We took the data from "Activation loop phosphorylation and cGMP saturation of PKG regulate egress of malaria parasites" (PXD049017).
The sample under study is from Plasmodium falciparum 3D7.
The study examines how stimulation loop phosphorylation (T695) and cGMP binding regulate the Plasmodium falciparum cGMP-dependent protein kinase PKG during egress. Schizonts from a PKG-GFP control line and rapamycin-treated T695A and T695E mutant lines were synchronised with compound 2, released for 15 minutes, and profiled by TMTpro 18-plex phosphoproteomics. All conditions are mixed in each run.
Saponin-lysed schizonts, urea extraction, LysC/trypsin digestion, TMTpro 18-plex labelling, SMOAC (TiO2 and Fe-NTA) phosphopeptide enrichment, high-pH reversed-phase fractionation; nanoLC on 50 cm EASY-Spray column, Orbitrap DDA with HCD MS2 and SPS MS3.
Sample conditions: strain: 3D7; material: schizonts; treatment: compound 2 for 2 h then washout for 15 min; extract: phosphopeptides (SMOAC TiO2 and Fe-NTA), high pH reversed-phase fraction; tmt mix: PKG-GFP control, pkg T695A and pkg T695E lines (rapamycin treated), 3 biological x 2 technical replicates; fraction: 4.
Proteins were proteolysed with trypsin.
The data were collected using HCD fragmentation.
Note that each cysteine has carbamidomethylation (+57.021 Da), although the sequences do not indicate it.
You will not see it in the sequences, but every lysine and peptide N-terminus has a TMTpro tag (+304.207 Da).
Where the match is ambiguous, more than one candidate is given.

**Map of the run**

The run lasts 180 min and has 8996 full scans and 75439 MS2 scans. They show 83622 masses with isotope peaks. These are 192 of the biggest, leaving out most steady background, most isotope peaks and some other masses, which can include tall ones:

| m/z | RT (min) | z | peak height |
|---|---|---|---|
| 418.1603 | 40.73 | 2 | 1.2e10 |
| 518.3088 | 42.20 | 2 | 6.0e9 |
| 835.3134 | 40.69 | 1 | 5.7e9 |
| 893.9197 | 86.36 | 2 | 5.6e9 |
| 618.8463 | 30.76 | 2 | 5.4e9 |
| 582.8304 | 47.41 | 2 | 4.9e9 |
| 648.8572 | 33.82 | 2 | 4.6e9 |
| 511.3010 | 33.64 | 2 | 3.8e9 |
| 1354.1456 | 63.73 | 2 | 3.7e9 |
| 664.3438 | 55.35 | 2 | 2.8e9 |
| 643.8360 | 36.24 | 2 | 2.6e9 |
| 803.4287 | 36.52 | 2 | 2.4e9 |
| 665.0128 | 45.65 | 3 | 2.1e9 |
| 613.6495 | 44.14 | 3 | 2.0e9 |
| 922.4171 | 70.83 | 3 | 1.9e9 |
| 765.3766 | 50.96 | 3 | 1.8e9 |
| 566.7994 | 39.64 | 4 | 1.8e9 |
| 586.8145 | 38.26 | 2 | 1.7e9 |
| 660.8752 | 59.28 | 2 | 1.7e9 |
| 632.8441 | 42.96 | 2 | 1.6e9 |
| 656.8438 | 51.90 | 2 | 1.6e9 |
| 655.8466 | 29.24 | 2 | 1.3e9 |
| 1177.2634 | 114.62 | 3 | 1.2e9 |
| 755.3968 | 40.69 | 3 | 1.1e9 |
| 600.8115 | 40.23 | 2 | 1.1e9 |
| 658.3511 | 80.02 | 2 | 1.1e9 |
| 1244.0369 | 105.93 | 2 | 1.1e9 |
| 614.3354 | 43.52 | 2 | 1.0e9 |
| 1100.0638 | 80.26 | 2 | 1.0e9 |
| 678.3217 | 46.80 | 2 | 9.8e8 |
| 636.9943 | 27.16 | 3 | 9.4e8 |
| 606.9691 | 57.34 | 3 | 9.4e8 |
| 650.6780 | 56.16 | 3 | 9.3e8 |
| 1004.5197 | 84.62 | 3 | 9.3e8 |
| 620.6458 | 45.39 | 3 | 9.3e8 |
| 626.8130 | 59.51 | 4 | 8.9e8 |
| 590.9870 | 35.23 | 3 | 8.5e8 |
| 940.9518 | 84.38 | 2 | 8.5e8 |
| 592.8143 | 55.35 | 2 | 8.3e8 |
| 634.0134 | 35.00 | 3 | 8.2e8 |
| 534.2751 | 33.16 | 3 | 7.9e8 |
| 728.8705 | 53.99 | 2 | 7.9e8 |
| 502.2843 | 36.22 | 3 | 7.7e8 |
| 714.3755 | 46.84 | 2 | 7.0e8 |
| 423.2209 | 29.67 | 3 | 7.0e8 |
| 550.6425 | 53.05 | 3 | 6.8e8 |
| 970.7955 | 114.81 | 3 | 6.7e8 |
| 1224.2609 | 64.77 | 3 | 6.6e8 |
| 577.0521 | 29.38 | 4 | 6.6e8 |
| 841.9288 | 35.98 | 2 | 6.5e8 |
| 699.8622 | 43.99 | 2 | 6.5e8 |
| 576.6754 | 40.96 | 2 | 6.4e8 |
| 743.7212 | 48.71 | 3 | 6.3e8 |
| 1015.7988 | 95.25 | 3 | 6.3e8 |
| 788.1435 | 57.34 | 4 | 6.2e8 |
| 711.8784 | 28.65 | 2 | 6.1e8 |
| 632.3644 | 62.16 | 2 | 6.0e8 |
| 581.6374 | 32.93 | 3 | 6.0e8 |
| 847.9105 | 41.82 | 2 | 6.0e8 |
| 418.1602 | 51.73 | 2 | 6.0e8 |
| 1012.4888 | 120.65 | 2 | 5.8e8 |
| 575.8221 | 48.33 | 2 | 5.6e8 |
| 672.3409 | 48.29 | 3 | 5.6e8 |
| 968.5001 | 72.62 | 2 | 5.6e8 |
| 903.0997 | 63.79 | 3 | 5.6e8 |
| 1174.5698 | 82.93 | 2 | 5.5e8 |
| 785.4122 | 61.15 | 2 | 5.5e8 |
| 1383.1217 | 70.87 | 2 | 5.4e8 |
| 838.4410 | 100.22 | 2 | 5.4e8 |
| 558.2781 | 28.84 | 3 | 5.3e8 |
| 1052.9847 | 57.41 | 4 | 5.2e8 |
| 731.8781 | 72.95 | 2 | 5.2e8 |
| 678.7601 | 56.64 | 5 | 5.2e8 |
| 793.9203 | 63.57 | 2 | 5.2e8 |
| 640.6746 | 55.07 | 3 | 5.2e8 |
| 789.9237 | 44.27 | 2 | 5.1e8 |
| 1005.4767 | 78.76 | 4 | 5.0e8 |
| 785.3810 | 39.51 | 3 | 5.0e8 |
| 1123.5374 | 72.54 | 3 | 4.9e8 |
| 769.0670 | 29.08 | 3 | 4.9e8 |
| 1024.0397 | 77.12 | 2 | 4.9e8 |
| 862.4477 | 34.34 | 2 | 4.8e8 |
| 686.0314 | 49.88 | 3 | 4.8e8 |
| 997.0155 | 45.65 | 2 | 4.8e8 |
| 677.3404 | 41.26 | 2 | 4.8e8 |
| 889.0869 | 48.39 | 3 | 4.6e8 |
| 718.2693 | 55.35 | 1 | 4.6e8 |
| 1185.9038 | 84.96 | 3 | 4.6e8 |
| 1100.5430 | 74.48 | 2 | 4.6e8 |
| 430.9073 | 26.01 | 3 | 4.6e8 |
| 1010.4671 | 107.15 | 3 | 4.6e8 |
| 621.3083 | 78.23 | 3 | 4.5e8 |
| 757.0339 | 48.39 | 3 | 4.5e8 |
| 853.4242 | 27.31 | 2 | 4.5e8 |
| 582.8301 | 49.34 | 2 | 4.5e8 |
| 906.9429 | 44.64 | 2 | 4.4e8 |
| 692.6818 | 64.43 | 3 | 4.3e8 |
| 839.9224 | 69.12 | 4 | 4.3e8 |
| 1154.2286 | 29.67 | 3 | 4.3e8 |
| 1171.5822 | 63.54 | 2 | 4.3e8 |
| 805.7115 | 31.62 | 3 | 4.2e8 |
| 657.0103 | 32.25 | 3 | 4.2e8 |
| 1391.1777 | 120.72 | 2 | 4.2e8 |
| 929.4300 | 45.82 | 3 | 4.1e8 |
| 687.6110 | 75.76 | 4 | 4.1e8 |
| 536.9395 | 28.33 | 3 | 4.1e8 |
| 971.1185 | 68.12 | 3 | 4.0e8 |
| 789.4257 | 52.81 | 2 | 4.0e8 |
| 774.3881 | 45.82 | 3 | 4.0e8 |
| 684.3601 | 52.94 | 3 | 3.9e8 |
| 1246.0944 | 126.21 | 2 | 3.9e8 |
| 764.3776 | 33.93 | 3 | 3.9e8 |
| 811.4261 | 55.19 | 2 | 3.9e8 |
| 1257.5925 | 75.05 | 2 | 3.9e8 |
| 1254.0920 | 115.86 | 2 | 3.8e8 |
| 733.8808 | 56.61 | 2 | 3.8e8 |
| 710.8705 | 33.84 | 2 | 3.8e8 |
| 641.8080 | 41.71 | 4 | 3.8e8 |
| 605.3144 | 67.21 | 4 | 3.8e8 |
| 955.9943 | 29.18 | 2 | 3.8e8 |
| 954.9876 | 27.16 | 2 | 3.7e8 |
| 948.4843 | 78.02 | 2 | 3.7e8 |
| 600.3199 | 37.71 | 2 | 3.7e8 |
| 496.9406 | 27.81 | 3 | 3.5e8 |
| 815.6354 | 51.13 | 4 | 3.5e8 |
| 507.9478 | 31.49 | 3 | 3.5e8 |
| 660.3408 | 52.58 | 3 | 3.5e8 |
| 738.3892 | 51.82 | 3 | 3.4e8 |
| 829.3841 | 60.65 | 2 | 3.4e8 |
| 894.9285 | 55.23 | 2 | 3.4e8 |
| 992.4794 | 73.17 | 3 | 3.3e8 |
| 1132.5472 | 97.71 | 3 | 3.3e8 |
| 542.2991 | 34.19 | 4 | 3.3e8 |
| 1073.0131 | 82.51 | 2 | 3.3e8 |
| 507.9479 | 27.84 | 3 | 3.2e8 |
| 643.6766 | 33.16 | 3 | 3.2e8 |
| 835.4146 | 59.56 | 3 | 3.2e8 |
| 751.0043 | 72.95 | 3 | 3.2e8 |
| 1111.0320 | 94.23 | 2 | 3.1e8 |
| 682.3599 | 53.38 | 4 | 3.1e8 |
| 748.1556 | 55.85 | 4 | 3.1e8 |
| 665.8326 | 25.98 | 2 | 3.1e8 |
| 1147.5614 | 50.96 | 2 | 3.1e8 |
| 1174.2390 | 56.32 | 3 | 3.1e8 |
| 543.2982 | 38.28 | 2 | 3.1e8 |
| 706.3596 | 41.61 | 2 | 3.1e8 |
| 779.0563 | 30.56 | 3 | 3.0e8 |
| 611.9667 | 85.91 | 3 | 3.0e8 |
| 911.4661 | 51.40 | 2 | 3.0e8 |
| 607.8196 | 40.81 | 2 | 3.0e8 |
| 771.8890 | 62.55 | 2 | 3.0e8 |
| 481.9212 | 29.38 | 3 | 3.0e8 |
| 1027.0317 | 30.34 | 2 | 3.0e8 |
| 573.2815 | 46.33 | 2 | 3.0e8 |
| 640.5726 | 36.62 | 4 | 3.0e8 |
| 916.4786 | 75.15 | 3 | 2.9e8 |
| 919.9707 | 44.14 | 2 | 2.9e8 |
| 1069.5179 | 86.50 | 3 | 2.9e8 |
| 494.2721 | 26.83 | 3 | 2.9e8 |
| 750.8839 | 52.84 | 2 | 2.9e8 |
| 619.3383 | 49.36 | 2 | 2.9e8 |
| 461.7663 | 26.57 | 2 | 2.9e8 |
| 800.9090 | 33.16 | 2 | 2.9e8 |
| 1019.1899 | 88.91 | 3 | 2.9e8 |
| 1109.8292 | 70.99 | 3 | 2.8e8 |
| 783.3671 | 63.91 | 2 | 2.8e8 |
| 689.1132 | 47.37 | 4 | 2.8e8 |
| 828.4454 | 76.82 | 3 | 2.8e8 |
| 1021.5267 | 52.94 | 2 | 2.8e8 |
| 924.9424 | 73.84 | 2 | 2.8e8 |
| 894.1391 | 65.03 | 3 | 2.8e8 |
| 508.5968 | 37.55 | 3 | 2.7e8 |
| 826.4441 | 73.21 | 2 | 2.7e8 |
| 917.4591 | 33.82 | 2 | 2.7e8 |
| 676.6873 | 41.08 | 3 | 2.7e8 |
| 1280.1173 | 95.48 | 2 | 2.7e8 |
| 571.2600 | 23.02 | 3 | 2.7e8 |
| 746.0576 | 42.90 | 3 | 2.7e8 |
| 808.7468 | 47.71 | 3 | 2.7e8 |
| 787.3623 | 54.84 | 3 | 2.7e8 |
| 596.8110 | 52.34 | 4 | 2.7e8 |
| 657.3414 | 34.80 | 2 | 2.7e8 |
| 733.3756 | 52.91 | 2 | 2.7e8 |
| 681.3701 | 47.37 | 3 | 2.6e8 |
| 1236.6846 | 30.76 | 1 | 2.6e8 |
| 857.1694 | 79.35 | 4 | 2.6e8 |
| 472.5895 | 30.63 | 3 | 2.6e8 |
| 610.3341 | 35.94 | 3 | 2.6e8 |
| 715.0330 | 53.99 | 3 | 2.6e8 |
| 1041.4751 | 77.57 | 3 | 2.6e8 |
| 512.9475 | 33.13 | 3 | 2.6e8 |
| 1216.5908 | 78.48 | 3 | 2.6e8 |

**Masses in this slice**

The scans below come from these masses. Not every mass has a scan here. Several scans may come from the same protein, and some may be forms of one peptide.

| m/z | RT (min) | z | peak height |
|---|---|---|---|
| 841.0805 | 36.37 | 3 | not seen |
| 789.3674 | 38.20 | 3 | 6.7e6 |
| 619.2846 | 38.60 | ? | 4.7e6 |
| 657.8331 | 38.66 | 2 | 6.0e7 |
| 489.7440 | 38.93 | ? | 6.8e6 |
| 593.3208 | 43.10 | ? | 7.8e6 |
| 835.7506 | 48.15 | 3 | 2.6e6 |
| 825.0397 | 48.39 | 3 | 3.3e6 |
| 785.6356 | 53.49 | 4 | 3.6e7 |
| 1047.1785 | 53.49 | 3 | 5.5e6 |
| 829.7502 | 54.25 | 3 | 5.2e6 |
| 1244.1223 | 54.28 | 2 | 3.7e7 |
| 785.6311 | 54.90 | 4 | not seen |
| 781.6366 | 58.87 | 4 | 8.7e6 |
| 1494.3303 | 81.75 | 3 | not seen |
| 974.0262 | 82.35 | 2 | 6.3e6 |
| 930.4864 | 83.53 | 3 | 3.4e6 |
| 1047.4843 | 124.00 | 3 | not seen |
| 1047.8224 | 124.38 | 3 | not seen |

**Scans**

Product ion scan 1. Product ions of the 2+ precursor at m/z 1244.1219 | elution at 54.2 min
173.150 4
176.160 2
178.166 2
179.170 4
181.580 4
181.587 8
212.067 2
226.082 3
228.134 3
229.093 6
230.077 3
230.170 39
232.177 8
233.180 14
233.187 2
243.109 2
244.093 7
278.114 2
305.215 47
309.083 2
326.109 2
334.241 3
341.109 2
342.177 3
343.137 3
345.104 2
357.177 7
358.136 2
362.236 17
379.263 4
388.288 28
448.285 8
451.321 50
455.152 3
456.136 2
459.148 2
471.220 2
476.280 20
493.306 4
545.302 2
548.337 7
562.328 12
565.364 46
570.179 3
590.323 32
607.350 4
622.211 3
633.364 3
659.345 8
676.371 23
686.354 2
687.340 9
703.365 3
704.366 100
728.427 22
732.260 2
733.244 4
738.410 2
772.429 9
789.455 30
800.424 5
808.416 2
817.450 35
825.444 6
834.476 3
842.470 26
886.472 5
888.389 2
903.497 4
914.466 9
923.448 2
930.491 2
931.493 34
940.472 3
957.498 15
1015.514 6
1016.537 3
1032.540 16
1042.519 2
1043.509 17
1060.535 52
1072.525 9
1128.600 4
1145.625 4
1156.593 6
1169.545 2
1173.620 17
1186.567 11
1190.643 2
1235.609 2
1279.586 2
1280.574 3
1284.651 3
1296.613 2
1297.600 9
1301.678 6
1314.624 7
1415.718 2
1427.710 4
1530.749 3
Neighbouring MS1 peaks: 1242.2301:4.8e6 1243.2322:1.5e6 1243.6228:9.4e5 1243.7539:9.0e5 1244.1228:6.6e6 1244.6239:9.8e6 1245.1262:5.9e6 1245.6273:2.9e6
First choice: GNNNINEIQNDDNYNK (confidence 0.99)
Explained peaks: 704.366: b4, 1060.535: b7, 451.321: y1, 305.215: cleaved tag, 565.364: y2, 817.450: b5, 931.493: b6, 590.323: b3, 789.455: a5, 842.470: y4, 676.371: a4, 728.427: y3, 476.280: b2, 1043.509: b7-NH3, 1173.620: b8, 362.236: b1, 1032.540: a7, 957.498: y5, 562.328: a3, 1186.567: y7, 687.340: b4-NH3, 1072.525: y6, 914.466: b6-NH3, 1297.600: y8-NH3, 448.285: a2, 244.093: NE internal, 1314.624: y8, 357.177: INE internal, 548.337: y2-NH3, 1301.678: b9, 1156.593: b8-NH3, 229.093: NN internal, 825.444: y4-NH3, 800.424: b5-NH3, 1145.625: a8, 903.497: a6, 1427.710: y9, 228.134: NI internal, 226.082: NE-H2O internal, 940.472: y5-NH3, 334.241: a1, 230.077: ND internal, 1284.651: b9-NH3, 342.177: NNI internal, 343.137: NNN internal, 1530.749: b11, 459.148: NDDN internal, 471.220: NINE internal, 1235.609: parent-NH3++, 1169.545: y7-NH3, 278.114: NY internal, 1296.613: y8-H2O, 686.354: b4-H2O, 358.136: QND internal, 345.104: NDD internal, 243.109: QN internal, 1415.718: b10, 1042.519: b7-H2O

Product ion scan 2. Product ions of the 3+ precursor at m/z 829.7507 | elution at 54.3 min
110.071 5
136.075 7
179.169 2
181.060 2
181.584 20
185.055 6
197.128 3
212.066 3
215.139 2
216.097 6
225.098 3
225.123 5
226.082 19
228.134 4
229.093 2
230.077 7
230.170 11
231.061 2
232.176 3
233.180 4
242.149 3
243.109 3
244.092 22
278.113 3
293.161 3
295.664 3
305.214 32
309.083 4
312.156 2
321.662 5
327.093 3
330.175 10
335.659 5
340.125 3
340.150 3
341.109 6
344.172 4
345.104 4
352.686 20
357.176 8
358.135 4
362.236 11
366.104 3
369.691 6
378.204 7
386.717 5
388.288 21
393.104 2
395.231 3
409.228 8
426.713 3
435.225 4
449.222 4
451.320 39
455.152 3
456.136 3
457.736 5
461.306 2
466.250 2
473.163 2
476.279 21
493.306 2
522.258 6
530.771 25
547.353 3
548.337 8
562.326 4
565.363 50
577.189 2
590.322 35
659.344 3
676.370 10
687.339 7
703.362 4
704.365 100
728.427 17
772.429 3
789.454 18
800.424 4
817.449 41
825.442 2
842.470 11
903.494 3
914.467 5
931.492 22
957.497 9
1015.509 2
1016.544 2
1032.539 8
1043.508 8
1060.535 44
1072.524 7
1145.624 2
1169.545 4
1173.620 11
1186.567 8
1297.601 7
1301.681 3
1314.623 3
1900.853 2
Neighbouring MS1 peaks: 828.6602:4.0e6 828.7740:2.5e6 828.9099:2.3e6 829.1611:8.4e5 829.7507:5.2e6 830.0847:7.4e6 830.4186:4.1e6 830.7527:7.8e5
The same neutral mass as scan 1, in a different charge state and at about the same time. Shared peaks include that scan's y1, y2, y3, y4, y5, y6, y7 and y8.
First choice: GNNNINEIQNDDNYNK (confidence 0.99)
Explained peaks: 704.365: b4, 565.363: y2, 1060.535: b7, 817.449: b5, 451.320: y1, 590.322: b3, 305.214: cleaved tag, 244.092: NE internal, 931.492: b6, 476.279: b2, 226.082: NE-H2O internal, 789.454: a5, 728.427: y3, 842.470: y4, 362.236: b1, 1173.620: b8, 676.370: a4, 957.497: y5, 1186.567: y7, 548.337: y2-NH3, 1032.539: a7, 1043.508: b7-NH3, 357.176: INE internal, 687.339: b4-NH3, 230.077: ND internal, 1072.524: y6, 1297.601: y8-NH3, 136.075: imm(Y), 216.097: NE-CO internal, 914.467: b6-NH3, 345.104: NDD internal, 358.135: QND internal, 1169.545: y7-NH3, 562.326: a3, 800.424: b5-NH3, 228.134: NI internal, 242.149: IQ internal, 1314.623: y8, 243.109: QN internal, 1301.681: b9, 547.353: y2-H2O, 903.494: a6, 278.113: NY internal, 231.061: DD internal, 825.442: y4-NH3, 473.163: QNDD internal, 1145.624: a8, 229.093: NN internal

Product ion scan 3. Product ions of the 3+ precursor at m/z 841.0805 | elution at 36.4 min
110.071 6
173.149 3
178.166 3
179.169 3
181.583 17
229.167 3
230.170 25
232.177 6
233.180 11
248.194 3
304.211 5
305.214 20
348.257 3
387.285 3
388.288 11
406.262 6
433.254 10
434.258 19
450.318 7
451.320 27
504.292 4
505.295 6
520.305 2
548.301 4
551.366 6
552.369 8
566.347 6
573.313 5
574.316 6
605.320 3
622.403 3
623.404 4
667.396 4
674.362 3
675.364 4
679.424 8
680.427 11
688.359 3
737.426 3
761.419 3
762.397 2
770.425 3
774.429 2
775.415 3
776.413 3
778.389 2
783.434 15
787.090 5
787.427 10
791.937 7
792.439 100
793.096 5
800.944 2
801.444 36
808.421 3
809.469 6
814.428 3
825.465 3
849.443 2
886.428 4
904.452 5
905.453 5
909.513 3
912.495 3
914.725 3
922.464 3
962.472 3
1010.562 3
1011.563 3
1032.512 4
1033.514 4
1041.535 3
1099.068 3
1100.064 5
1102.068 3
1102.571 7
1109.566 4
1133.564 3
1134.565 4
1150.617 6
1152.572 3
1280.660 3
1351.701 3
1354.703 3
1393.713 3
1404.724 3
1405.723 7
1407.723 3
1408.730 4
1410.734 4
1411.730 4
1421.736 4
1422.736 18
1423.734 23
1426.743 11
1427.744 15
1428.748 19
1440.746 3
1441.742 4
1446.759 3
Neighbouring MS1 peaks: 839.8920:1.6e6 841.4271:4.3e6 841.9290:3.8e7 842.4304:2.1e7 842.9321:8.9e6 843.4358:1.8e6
First choice: ENGM[Oxidation]T[Phospho]DKESGTTDK (confidence 0.90)
Explained peaks: 451.320: y1, 305.214: cleaved tag, 434.258: b1, 406.262: a1, 566.347: y2, 667.396: y3, 548.301: b2, 737.426: y8++, 808.421: parent-H3PO4+++, 825.465: y5, 605.320: b3, 688.359: b4-CH4SO, 912.495: y6, 1041.535: y7, 520.305: a2

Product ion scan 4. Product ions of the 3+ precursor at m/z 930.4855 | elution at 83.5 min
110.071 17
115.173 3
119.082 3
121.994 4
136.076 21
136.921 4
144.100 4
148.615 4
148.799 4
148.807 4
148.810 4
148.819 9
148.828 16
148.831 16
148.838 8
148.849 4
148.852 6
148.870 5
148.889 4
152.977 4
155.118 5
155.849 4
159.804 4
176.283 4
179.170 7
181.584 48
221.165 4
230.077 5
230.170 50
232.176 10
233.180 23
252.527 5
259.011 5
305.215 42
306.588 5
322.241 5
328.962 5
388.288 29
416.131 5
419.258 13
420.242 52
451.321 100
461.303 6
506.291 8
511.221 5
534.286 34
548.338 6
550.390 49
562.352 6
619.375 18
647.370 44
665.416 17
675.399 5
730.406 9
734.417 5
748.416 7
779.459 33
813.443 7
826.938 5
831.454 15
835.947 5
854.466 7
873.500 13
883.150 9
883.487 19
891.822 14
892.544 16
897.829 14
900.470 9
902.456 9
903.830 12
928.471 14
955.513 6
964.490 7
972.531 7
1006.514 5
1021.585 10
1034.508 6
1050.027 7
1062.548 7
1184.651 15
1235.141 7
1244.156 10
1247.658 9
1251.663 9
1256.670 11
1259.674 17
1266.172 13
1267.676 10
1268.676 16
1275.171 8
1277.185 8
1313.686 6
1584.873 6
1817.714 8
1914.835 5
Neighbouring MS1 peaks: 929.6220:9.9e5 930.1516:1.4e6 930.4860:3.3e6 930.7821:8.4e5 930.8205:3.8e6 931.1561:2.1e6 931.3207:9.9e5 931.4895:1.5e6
First choice: DNITT[Phospho]DKEYEINDVK (confidence 0.98)
Explained peaks: 451.321: y1, 420.242: b1, 550.390: y2, 647.370: b3, 305.215: cleaved tag, 534.286: b2, 779.459: y4, 136.076: imm(Y), 619.375: a3, 665.416: y3, 892.544: y5, 831.454: b5-H3PO4, 1184.651: y7, 897.829: parent-H3PO4+++, 873.500: y9++, 1021.585: y6, 900.470: b10-H3PO4++, 730.406: b4-H2O, 506.291: a2, 854.466: KEYE internal, 748.416: b4, 972.531: y11-H3PO4++, 548.338: DK internal, 562.352: KE internal, 1313.686: y8, 835.947: b9-H3PO4++, 230.077: ND internal

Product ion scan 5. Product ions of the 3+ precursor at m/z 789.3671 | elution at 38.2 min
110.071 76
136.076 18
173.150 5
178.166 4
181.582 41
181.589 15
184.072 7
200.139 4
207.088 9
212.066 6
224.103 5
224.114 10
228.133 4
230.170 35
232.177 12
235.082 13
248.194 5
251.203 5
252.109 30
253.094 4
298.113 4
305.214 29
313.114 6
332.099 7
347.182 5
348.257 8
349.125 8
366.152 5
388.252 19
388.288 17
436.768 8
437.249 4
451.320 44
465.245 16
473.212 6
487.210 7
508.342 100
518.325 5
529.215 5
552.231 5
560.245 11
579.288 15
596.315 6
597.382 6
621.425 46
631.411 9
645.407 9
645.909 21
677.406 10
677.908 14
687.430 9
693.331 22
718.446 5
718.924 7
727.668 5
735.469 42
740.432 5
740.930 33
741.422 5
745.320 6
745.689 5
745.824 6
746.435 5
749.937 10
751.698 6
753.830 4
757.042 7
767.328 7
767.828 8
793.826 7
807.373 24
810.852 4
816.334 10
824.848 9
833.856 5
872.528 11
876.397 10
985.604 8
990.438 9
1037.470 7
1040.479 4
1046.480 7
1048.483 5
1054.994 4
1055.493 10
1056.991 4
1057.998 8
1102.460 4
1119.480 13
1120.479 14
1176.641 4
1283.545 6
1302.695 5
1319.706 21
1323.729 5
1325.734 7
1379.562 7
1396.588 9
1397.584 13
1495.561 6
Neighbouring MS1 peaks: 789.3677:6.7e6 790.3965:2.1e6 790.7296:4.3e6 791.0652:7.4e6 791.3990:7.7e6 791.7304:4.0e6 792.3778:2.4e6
First choice: CNNNS[Phospho]NEYNHNIGK (confidence 0.99)
Explained peaks: 508.342: y2, 110.071: imm(H), 621.425: y3, 451.320: y1, 735.469: y4, 305.214: cleaved tag, 807.373: b4, 693.331: b3, 136.076: imm(Y), 465.245: b1, 579.288: b2, 1120.479: b7-H3PO4 isotope, 1119.480: b7-H3PO4, 1397.584: b9-H3PO4 isotope, 872.528: y5, 876.397: b5-H3PO4, 990.438: b6-H3PO4, 1396.588: b9-H3PO4, 436.768: y5++, 767.828: b10-H3PO4++ isotope, 767.328: b10-H3PO4++, 366.152: NHN internal, 529.215: YNHN internal, 718.446: y4-NH3, 437.249: a1

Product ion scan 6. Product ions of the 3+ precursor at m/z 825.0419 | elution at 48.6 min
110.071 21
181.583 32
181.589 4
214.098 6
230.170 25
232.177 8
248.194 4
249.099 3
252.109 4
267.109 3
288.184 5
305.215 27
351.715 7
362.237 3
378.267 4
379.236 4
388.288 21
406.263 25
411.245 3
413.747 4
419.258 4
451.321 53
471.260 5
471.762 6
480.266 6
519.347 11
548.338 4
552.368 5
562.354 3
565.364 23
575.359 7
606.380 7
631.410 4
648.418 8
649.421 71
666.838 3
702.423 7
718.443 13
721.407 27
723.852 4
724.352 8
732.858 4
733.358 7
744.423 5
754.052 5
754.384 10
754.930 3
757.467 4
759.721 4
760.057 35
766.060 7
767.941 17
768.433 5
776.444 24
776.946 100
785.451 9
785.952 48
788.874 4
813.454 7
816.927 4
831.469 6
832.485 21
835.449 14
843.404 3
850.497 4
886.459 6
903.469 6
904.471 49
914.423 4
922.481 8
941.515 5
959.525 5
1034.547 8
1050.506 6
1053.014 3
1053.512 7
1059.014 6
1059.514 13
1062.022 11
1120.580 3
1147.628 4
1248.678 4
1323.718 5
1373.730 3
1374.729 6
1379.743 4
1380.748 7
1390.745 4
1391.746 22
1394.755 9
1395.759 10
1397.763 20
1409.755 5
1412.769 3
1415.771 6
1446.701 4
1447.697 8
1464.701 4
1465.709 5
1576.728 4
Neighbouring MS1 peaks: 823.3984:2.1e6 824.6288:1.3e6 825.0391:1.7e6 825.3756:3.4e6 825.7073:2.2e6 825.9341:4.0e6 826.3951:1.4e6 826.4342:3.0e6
First choice: NRIS[Phospho]S[Phospho]DEFNDEHNK (confidence 0.90)
Explained peaks: 451.321: y1, 305.215: cleaved tag, 565.364: y2, 110.071: imm(H), 575.359: b2, 702.423: y3, 351.715: y3++, 813.454: y4-H2O, 831.469: y4, 288.184: b2++, 757.467: b4-H3PO4, 379.236: b4-H3PO4++, 548.338: y2-NH3, 419.258: b1

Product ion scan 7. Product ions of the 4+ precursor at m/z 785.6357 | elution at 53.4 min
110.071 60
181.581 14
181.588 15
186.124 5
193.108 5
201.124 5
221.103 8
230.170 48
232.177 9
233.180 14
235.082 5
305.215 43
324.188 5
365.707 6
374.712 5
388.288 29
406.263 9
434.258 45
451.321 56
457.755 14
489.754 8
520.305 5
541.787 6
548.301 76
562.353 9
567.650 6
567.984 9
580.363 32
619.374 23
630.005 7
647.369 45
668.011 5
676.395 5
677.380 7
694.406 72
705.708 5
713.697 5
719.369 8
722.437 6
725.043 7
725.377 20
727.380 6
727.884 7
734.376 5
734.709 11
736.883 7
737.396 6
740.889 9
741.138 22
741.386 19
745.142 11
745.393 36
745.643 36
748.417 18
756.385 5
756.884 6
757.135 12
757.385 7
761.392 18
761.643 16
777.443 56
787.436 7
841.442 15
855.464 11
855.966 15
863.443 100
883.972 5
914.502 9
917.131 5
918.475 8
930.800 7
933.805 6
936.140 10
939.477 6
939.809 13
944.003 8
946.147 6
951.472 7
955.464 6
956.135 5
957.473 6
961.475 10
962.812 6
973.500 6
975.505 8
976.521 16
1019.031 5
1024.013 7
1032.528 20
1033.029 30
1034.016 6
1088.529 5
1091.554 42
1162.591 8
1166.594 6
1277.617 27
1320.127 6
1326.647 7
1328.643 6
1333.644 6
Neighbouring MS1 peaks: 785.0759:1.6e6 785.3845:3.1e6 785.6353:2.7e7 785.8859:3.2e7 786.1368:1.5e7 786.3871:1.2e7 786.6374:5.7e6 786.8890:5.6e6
First choice: ENVTDIDADKGS[Phospho]NNHM[Oxidation]NEK (confidence 0.99)
Explained peaks: 863.443: b5, 548.301: b2, 694.406: y3, 110.071: imm(H), 451.321: y1, 777.443: y4-CH4SO, 647.369: b3, 434.258: b1, 305.215: cleaved tag, 1091.554: b7, 580.363: y2, 1033.029: b14-H3PO4++ isotope, 1277.617: b9, 619.374: a3, 1032.528: b14-H3PO4++, 748.417: b4, 976.521: b6, 855.966: b10++ isotope, 841.442: y4, 457.755: y5-CH4SO++, 855.464: b10++, 961.475: y5-NH3, 562.353: y2-H2O, 914.502: y5-CH4SO, 406.263: a1, 975.505: b13-H3PO4++, 489.754: y5++, 1162.591: b8, 677.380: y3-NH3, 520.305: a2, 201.124: VT internal, 676.395: y3-H2O, 883.972: b11++

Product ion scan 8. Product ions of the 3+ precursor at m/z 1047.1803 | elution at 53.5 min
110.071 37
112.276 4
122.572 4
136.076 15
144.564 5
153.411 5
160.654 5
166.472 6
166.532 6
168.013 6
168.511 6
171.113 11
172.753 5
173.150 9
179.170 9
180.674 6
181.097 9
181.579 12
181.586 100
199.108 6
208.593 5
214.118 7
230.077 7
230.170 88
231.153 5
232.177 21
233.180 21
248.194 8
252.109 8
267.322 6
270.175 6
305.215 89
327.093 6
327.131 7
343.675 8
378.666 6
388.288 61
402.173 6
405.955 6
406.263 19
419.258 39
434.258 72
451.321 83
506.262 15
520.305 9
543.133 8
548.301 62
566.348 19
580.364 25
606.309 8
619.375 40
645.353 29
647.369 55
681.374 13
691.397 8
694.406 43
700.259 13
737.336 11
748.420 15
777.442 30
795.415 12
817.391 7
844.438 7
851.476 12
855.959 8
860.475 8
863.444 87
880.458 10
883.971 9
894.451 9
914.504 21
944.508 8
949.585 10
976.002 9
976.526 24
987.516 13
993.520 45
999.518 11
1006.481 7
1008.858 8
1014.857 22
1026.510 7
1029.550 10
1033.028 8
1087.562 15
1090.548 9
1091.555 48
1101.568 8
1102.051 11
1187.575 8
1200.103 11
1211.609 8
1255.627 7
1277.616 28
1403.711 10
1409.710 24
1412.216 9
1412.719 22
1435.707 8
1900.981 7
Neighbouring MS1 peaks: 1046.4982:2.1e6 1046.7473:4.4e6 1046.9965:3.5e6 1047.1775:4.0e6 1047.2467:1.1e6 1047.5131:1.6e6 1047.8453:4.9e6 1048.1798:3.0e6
Same neutral mass as scan 7, at another charge and at about the same time. Recurring here: that scan's b5, b6, b7, b9, b11++, y1, y2 and y3.
First choice: ENVTDIDADKGS[Phospho]NNHM[Oxidation]NEK (confidence 0.99)
Explained peaks: 305.215: cleaved tag, 863.444: b5, 451.321: y1, 434.258: b1, 548.301: b2, 647.369: b3, 1091.555: b7, 694.406: y3, 619.375: a3, 110.071: imm(H), 777.442: y4-CH4SO, 1277.616: b9, 580.364: y2, 976.526: b6, 914.504: y5-CH4SO, 406.263: a1, 748.420: b4, 883.971: b11++, 520.305: a2, 976.002: y12-H3PO4++

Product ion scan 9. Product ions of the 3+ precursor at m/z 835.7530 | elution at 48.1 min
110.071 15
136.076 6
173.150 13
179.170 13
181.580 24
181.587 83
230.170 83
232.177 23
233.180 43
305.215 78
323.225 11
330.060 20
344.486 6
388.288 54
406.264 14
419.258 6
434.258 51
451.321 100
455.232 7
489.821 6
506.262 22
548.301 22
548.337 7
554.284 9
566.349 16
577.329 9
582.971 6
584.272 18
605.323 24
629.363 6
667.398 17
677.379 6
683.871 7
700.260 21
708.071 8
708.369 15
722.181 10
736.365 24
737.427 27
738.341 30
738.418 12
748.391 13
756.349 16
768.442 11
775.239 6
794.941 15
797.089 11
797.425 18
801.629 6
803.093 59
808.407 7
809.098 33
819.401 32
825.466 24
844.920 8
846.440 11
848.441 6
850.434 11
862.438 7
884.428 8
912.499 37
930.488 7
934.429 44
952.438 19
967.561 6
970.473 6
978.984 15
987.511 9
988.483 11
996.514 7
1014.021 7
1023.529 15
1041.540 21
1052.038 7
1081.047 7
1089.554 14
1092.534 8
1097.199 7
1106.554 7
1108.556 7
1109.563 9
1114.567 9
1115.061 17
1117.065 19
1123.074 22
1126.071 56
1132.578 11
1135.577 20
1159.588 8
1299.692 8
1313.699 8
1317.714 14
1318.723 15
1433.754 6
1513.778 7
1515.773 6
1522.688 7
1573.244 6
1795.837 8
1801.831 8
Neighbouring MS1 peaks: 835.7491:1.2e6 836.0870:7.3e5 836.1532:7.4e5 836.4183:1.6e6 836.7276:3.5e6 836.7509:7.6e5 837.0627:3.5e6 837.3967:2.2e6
Compared with scan 3, this peptide measures about 15.98 Da lighter. Recurring here: scan 3's b3, y1, y2, y3, y5, y6, y7 and y8++.
First choice: ENGMT[Phospho]DKESGTTDK (confidence 0.99)
Explained peaks: 451.321: y1, 305.215: cleaved tag, 803.093: parent-H3PO4+++, 434.258: b1, 934.429: b6-H3PO4, 912.499: y6, 819.401: b5-H3PO4, 737.427: y8++, 736.365: b4, 605.323: b3, 825.466: y5, 548.301: b2, 1041.540: y7, 667.398: y3, 566.349: y2, 978.984: b13-H3PO4++, 1023.529: y7-H2O, 708.369: a4, 794.941: y9++, 406.264: a1, 748.391: b8-H3PO4++, 768.442: y4, 987.511: y13-H3PO4++, 577.329: a3, 930.488: y12-H3PO4++, 683.871: b7-H3PO4++, 548.337: y2-H2O, 970.473: y12-H2O++, 677.379: DKE internal

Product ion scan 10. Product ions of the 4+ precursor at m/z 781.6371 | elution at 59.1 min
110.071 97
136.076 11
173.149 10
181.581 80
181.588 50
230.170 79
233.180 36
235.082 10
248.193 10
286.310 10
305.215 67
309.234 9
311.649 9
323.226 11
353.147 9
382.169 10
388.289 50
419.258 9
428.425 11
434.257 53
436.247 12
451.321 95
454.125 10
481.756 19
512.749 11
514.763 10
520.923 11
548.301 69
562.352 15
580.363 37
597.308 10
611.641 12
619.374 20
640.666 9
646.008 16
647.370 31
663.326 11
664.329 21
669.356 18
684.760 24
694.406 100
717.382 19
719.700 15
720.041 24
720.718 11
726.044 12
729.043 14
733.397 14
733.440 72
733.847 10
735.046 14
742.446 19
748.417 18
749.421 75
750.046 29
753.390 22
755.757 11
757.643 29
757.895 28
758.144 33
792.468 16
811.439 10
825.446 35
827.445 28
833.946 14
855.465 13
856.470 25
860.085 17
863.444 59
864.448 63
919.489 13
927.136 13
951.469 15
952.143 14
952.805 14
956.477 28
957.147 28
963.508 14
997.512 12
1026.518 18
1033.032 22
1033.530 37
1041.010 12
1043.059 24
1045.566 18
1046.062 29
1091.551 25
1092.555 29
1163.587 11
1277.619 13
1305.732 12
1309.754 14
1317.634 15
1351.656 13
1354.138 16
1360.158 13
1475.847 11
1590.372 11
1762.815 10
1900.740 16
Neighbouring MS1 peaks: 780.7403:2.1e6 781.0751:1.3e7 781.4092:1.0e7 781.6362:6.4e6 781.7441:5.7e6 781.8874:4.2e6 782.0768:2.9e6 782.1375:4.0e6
Relative to scan 7, this peptide measures about 15.99 Da lighter. The peaks in common include that scan's b4, b5, b7, b9, b10++, y1, y2 and y3. Shifted by that mass, divided by the ion's charge: that scan's y4 to 825.446, y5++ to 481.756.
First choice: ENVTDIDADKGS[Phospho]NNHMNEK (confidence 0.99)
Explained peaks: 694.406: y3, 110.071: imm(H), 451.321: y1, 548.301: b2, 305.215: cleaved tag, 864.448: b5 isotope, 863.444: b5, 434.257: b1, 580.363: y2, 825.446: y4, 647.370: b3, 1092.555: b7 isotope, 1091.551: b7, 619.374: a3, 481.756: y5++, 748.417: b4, 562.352: y2-H2O, 855.465: b10++, 1277.619: b9

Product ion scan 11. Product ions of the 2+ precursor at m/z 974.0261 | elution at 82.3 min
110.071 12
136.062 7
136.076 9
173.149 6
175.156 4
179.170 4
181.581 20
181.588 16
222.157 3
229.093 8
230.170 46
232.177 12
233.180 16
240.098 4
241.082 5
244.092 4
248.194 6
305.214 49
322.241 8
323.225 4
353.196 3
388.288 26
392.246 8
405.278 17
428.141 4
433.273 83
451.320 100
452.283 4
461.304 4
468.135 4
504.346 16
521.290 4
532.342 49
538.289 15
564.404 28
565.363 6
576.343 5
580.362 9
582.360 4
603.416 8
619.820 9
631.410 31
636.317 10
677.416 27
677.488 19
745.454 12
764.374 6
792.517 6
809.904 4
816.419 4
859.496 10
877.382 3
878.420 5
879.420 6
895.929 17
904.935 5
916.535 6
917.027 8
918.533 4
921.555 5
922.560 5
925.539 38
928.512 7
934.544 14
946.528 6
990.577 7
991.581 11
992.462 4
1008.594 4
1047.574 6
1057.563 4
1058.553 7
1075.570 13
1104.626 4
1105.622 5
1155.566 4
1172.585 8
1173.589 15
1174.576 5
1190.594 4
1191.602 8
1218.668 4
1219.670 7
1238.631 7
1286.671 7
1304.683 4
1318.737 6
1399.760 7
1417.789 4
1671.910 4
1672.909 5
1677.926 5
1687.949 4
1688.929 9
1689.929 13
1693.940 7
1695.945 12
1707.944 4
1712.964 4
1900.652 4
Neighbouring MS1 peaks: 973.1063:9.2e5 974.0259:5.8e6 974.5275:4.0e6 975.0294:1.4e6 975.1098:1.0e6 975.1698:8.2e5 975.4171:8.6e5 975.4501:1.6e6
First choice: QVVNNS[Phospho]EDILK (confidence 0.99)
Explained peaks: 451.320: y1, 433.273: b1, 305.214: cleaved tag, 532.342: b2, 631.410: b3, 564.404: y2, 677.488: y3, 405.278: a1, 504.346: a2, 745.454: b4, 859.496: b5, 1172.585: b8-H3PO4, 603.416: a3, 990.577: y6-H3PO4, 928.512: b6-H3PO4, 792.517: y4, 1105.622: y7-H3PO4 isotope, 922.560: y5 isotope, 921.555: y5, 1104.626: y7-H3PO4, 1057.563: b7-H3PO4, 1218.668: y8-H3PO4

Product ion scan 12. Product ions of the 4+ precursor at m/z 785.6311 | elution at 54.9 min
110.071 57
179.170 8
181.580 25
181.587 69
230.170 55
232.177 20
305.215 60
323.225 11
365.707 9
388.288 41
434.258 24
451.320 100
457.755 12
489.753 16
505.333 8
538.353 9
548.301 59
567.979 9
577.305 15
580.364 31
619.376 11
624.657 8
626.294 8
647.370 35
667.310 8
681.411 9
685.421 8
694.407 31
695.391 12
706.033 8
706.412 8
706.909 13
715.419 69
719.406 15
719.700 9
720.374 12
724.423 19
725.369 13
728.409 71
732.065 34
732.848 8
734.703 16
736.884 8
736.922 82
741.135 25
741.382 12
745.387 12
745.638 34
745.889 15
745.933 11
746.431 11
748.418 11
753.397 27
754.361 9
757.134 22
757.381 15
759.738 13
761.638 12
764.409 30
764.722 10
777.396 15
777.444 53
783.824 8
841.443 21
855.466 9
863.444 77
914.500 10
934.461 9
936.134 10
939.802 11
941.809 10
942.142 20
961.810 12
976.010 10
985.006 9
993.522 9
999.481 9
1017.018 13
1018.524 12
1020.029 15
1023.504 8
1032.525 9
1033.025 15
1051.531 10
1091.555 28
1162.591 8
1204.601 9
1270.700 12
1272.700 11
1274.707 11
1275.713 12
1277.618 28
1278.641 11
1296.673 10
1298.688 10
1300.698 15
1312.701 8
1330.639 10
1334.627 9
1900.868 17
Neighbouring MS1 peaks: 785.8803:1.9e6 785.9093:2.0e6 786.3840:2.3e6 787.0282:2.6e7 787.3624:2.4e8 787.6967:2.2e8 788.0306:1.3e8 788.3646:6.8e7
Same precursor as scan 7. The peaks in common include that scan's b8, b9, b10++, y1, y2, y3, y4 and y5++.
First choice: ENVTDIDADKGS[Phospho]NNHM[Oxidation]NEK (confidence 0.90)
Explained peaks: 451.320: y1, 863.444: b5, 305.215: cleaved tag, 548.301: b2, 110.071: imm(H), 777.444: y4-CH4SO, 647.370: b3, 694.407: y3, 580.364: y2, 1277.618: b9, 1091.555: b7, 434.258: b1, 841.443: y4, 489.753: y5++, 1033.025: b14-H3PO4++ isotope, 457.755: y5-CH4SO++, 619.376: a3, 748.418: b4, 976.010: y12-H3PO4++, 914.500: y5-CH4SO, 1032.525: b14-H3PO4++, 855.466: b10++, 1162.591: b8

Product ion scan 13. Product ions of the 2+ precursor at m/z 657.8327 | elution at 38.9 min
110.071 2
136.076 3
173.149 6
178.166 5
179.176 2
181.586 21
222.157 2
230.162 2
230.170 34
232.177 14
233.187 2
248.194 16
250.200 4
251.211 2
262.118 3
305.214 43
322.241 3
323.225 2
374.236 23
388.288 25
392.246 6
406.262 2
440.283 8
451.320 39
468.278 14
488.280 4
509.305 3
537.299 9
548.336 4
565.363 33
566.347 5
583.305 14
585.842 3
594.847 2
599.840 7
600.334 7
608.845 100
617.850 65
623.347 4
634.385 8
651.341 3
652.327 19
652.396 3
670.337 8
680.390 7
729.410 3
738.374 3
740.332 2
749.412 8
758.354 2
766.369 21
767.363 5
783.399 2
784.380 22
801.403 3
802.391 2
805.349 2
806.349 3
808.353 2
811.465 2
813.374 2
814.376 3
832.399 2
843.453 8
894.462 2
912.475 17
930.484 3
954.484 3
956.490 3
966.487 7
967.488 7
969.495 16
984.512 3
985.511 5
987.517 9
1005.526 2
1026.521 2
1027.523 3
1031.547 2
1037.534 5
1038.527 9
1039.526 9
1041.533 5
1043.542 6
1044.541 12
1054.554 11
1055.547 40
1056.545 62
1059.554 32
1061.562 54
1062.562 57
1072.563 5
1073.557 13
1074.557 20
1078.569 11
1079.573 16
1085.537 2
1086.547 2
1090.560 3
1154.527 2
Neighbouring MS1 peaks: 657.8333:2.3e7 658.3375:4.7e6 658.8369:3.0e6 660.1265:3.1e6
First choice: no peptide assigned

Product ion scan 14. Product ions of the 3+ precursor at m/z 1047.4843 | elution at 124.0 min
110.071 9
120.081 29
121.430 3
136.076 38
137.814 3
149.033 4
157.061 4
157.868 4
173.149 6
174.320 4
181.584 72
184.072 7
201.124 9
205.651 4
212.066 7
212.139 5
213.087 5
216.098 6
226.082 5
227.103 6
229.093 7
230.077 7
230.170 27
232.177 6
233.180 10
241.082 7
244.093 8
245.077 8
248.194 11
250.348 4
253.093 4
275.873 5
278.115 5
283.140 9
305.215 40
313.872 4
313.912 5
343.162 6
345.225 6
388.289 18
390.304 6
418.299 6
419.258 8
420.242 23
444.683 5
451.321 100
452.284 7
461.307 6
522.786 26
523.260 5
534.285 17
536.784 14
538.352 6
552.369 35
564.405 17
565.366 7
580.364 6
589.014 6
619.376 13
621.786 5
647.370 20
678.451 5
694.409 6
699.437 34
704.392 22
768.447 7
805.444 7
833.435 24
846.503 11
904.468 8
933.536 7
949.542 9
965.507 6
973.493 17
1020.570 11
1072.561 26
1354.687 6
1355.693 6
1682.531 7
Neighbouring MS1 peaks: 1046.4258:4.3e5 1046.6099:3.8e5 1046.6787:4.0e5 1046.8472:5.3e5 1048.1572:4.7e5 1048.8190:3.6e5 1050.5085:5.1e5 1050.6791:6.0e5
First choice: DNLGEAS[Phospho]VVS[Phospho]NVNENNSSFFTK (confidence 0.95)
Explained peaks: 451.321: y1, 305.215: cleaved tag, 552.369: y2, 699.437: y3, 120.081: imm(F), 1072.561: b8-H3PO4, 833.435: b5, 420.242: b1, 704.392: b4, 647.370: b3, 973.493: b7-H3PO4, 534.285: b2, 619.376: a3, 1020.570: y6, 846.503: y4, 904.468: b6, 244.093: NE internal, 229.093: NN internal, 805.444: a5, 933.536: y5, 343.162: VNE internal, 216.098: NE-CO internal, 226.082: NE-H2O internal

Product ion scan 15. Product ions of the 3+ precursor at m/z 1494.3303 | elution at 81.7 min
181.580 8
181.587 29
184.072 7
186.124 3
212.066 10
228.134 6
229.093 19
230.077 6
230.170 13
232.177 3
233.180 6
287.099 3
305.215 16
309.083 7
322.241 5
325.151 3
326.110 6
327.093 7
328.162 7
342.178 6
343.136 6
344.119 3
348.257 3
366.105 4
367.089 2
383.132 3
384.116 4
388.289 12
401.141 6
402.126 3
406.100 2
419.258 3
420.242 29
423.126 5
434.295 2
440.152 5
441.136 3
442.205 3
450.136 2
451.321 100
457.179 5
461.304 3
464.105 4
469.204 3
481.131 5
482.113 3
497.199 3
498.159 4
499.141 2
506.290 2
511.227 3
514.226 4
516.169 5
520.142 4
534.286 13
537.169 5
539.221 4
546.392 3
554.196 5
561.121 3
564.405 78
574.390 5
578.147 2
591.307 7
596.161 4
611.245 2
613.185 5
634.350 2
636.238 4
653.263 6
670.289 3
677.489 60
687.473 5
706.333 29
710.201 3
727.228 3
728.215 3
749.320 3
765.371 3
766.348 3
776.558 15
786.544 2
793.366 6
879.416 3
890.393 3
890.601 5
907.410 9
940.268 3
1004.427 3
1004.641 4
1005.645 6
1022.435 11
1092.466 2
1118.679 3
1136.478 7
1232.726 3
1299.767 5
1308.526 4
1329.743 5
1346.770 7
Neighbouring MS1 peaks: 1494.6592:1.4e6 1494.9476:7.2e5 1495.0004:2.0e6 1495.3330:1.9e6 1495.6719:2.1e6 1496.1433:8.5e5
First choice: DNGDSNDNGDNNNDNGDNNDNGDNNIINNNNNVIIK (confidence 0.99)
Explained peaks: 451.321: y1, 564.405: y2, 677.489: y3, 420.242: b1, 706.333: b4, 229.093: NN internal, 305.215: cleaved tag, 776.558: y4, 534.286: b2, 1022.435: b7, 907.410: b6, 1346.770: y9, 328.162: NNV internal, 1136.478: b8, 591.307: b3, 793.366: b5, 343.136: NNN internal, 230.077: ND internal, 401.141: NDNG internal, 342.178: NNI internal, 228.134: NI internal, 1329.743: y9-NH3, 457.179: NNNN internal, 890.601: y5, 1004.641: y6, 1308.526: b10, 344.119: NDN internal, 765.371: a5, 546.392: y2-H2O, 1232.726: y8, 442.205: NNNV internal, 402.126: DNGD internal, 1118.679: y7, 1004.427: b7-H2O, 287.099: NGD internal, 879.416: a6, 434.295: y1-NH3, 506.290: a2

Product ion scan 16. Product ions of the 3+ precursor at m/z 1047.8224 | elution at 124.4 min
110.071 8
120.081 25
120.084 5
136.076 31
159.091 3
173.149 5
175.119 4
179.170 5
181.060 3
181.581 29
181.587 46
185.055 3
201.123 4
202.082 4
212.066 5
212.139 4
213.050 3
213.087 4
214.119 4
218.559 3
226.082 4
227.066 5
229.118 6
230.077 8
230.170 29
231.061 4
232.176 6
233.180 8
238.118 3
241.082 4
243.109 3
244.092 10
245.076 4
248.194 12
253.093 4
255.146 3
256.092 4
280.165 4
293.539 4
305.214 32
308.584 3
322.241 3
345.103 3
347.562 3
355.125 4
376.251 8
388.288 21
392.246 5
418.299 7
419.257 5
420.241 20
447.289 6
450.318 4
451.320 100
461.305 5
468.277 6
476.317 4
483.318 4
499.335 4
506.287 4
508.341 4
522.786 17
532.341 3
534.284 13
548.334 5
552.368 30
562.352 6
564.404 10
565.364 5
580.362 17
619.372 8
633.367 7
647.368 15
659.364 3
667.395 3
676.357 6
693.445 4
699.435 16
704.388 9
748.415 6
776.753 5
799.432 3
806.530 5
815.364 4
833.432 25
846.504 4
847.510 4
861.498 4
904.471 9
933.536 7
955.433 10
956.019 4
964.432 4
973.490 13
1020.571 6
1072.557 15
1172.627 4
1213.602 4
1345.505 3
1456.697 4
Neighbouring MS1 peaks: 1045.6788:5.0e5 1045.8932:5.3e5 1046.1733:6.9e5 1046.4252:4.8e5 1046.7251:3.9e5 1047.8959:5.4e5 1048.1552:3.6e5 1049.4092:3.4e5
First choice: DNLGEAS[Phospho]VVS[Phospho]NVNENNSSFFTK as its M+1 isotope (confidence 0.85)
Explained peaks: 451.320: y1, 305.214: cleaved tag, 552.368: y2, 833.432: b5, 120.081: imm(F), 420.241: b1, 699.435: y3, 647.368: b3, 1072.557: b8-H3PO4, 534.284: b2, 973.490: b7-H3PO4, 704.388: b4, 904.471: b6, 619.372: a3, 933.536: y5, 1020.571: y6, 392.246: a1, 847.510: y4 isotope, 506.287: a2, 846.504: y4

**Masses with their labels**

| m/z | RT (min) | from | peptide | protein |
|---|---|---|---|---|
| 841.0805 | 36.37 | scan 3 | ENGM[Oxidation]T[Phospho]DKESGTTDK | Uncharacterized protein (Q8I5J4) |
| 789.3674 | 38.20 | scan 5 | CNNNS[Phospho]NEYNHNIGK | AP2 domain transcription factor, putative (C6KSY0) |
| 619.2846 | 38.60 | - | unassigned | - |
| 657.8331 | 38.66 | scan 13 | unassigned | - |
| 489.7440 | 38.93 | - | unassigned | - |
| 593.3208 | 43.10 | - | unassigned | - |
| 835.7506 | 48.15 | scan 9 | ENGMT[Phospho]DKESGTTDK | Uncharacterized protein (Q8I5J4) |
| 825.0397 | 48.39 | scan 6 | NRIS[Phospho]S[Phospho]DEFNDEHNK | AP2 domain transcription factor, putative (C6KSY0) |
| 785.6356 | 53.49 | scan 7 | ENVTDIDADKGS[Phospho]NNHM[Oxidation]NEK | Uncharacterized protein (Q8IIC0) |
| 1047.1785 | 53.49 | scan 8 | ENVTDIDADKGS[Phospho]NNHM[Oxidation]NEK | Uncharacterized protein (Q8IIC0) |
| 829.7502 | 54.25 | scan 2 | GNNNINEIQNDDNYNK | Dipeptidyl peptidase 1 (Q8I1Y2) |
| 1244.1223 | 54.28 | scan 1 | GNNNINEIQNDDNYNK | Dipeptidyl peptidase 1 (Q8I1Y2) |
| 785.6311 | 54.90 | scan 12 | ENVTDIDADKGS[Phospho]NNHM[Oxidation]NEK | Uncharacterized protein (Q8IIC0) |
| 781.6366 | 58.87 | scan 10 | ENVTDIDADKGS[Phospho]NNHMNEK | Uncharacterized protein (Q8IIC0) |
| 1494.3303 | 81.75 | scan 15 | DNGDSNDNGDNNNDNGDNNDNGDNNIINNNNNVIIK | Dipeptidyl peptidase 1 (Q8I1Y2) |
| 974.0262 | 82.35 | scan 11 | QVVNNS[Phospho]EDILK | Uncharacterized protein (Q8IIC0) |
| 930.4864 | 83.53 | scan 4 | DNITT[Phospho]DKEYEINDVK | Uncharacterized protein (Q8I5J4) |
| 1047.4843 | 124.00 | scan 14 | DNLGEAS[Phospho]VVS[Phospho]NVNENNSSFFTK | Uncharacterized protein (Q8IIC0) |
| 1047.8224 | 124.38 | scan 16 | DNLGEAS[Phospho]VVS[Phospho]NVNENNSSFFTK as its M+1 isotope | Uncharacterized protein (Q8IIC0) |

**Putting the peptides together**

- Scans 1, 2 and 15: 2 peptides of Dipeptidyl peptidase 1 (PF3D7_0404700, Q8I1Y2). These scans cover residues 291-306 and 857-892 of its 939 residues.
- Scans 3, 4 and 9: 2 peptides of Uncharacterized protein (PF3D7_1221900, Q8I5J4). These scans cover residues 353-366 and 395-409 of its 859 residues.
- Scans 5 and 6: 2 peptides of AP2 domain transcription factor, putative (PF3D7_0613800, C6KSY0). These scans cover residues 108-121 and 694-707 of its 4109 residues.
- Scans 7, 8, 10, 11, 12, 14 and 16: 3 peptides of Uncharacterized protein (PF3D7_1124300, Q8IIC0). These scans cover residues 29-50 and 222-251 of its 525 residues.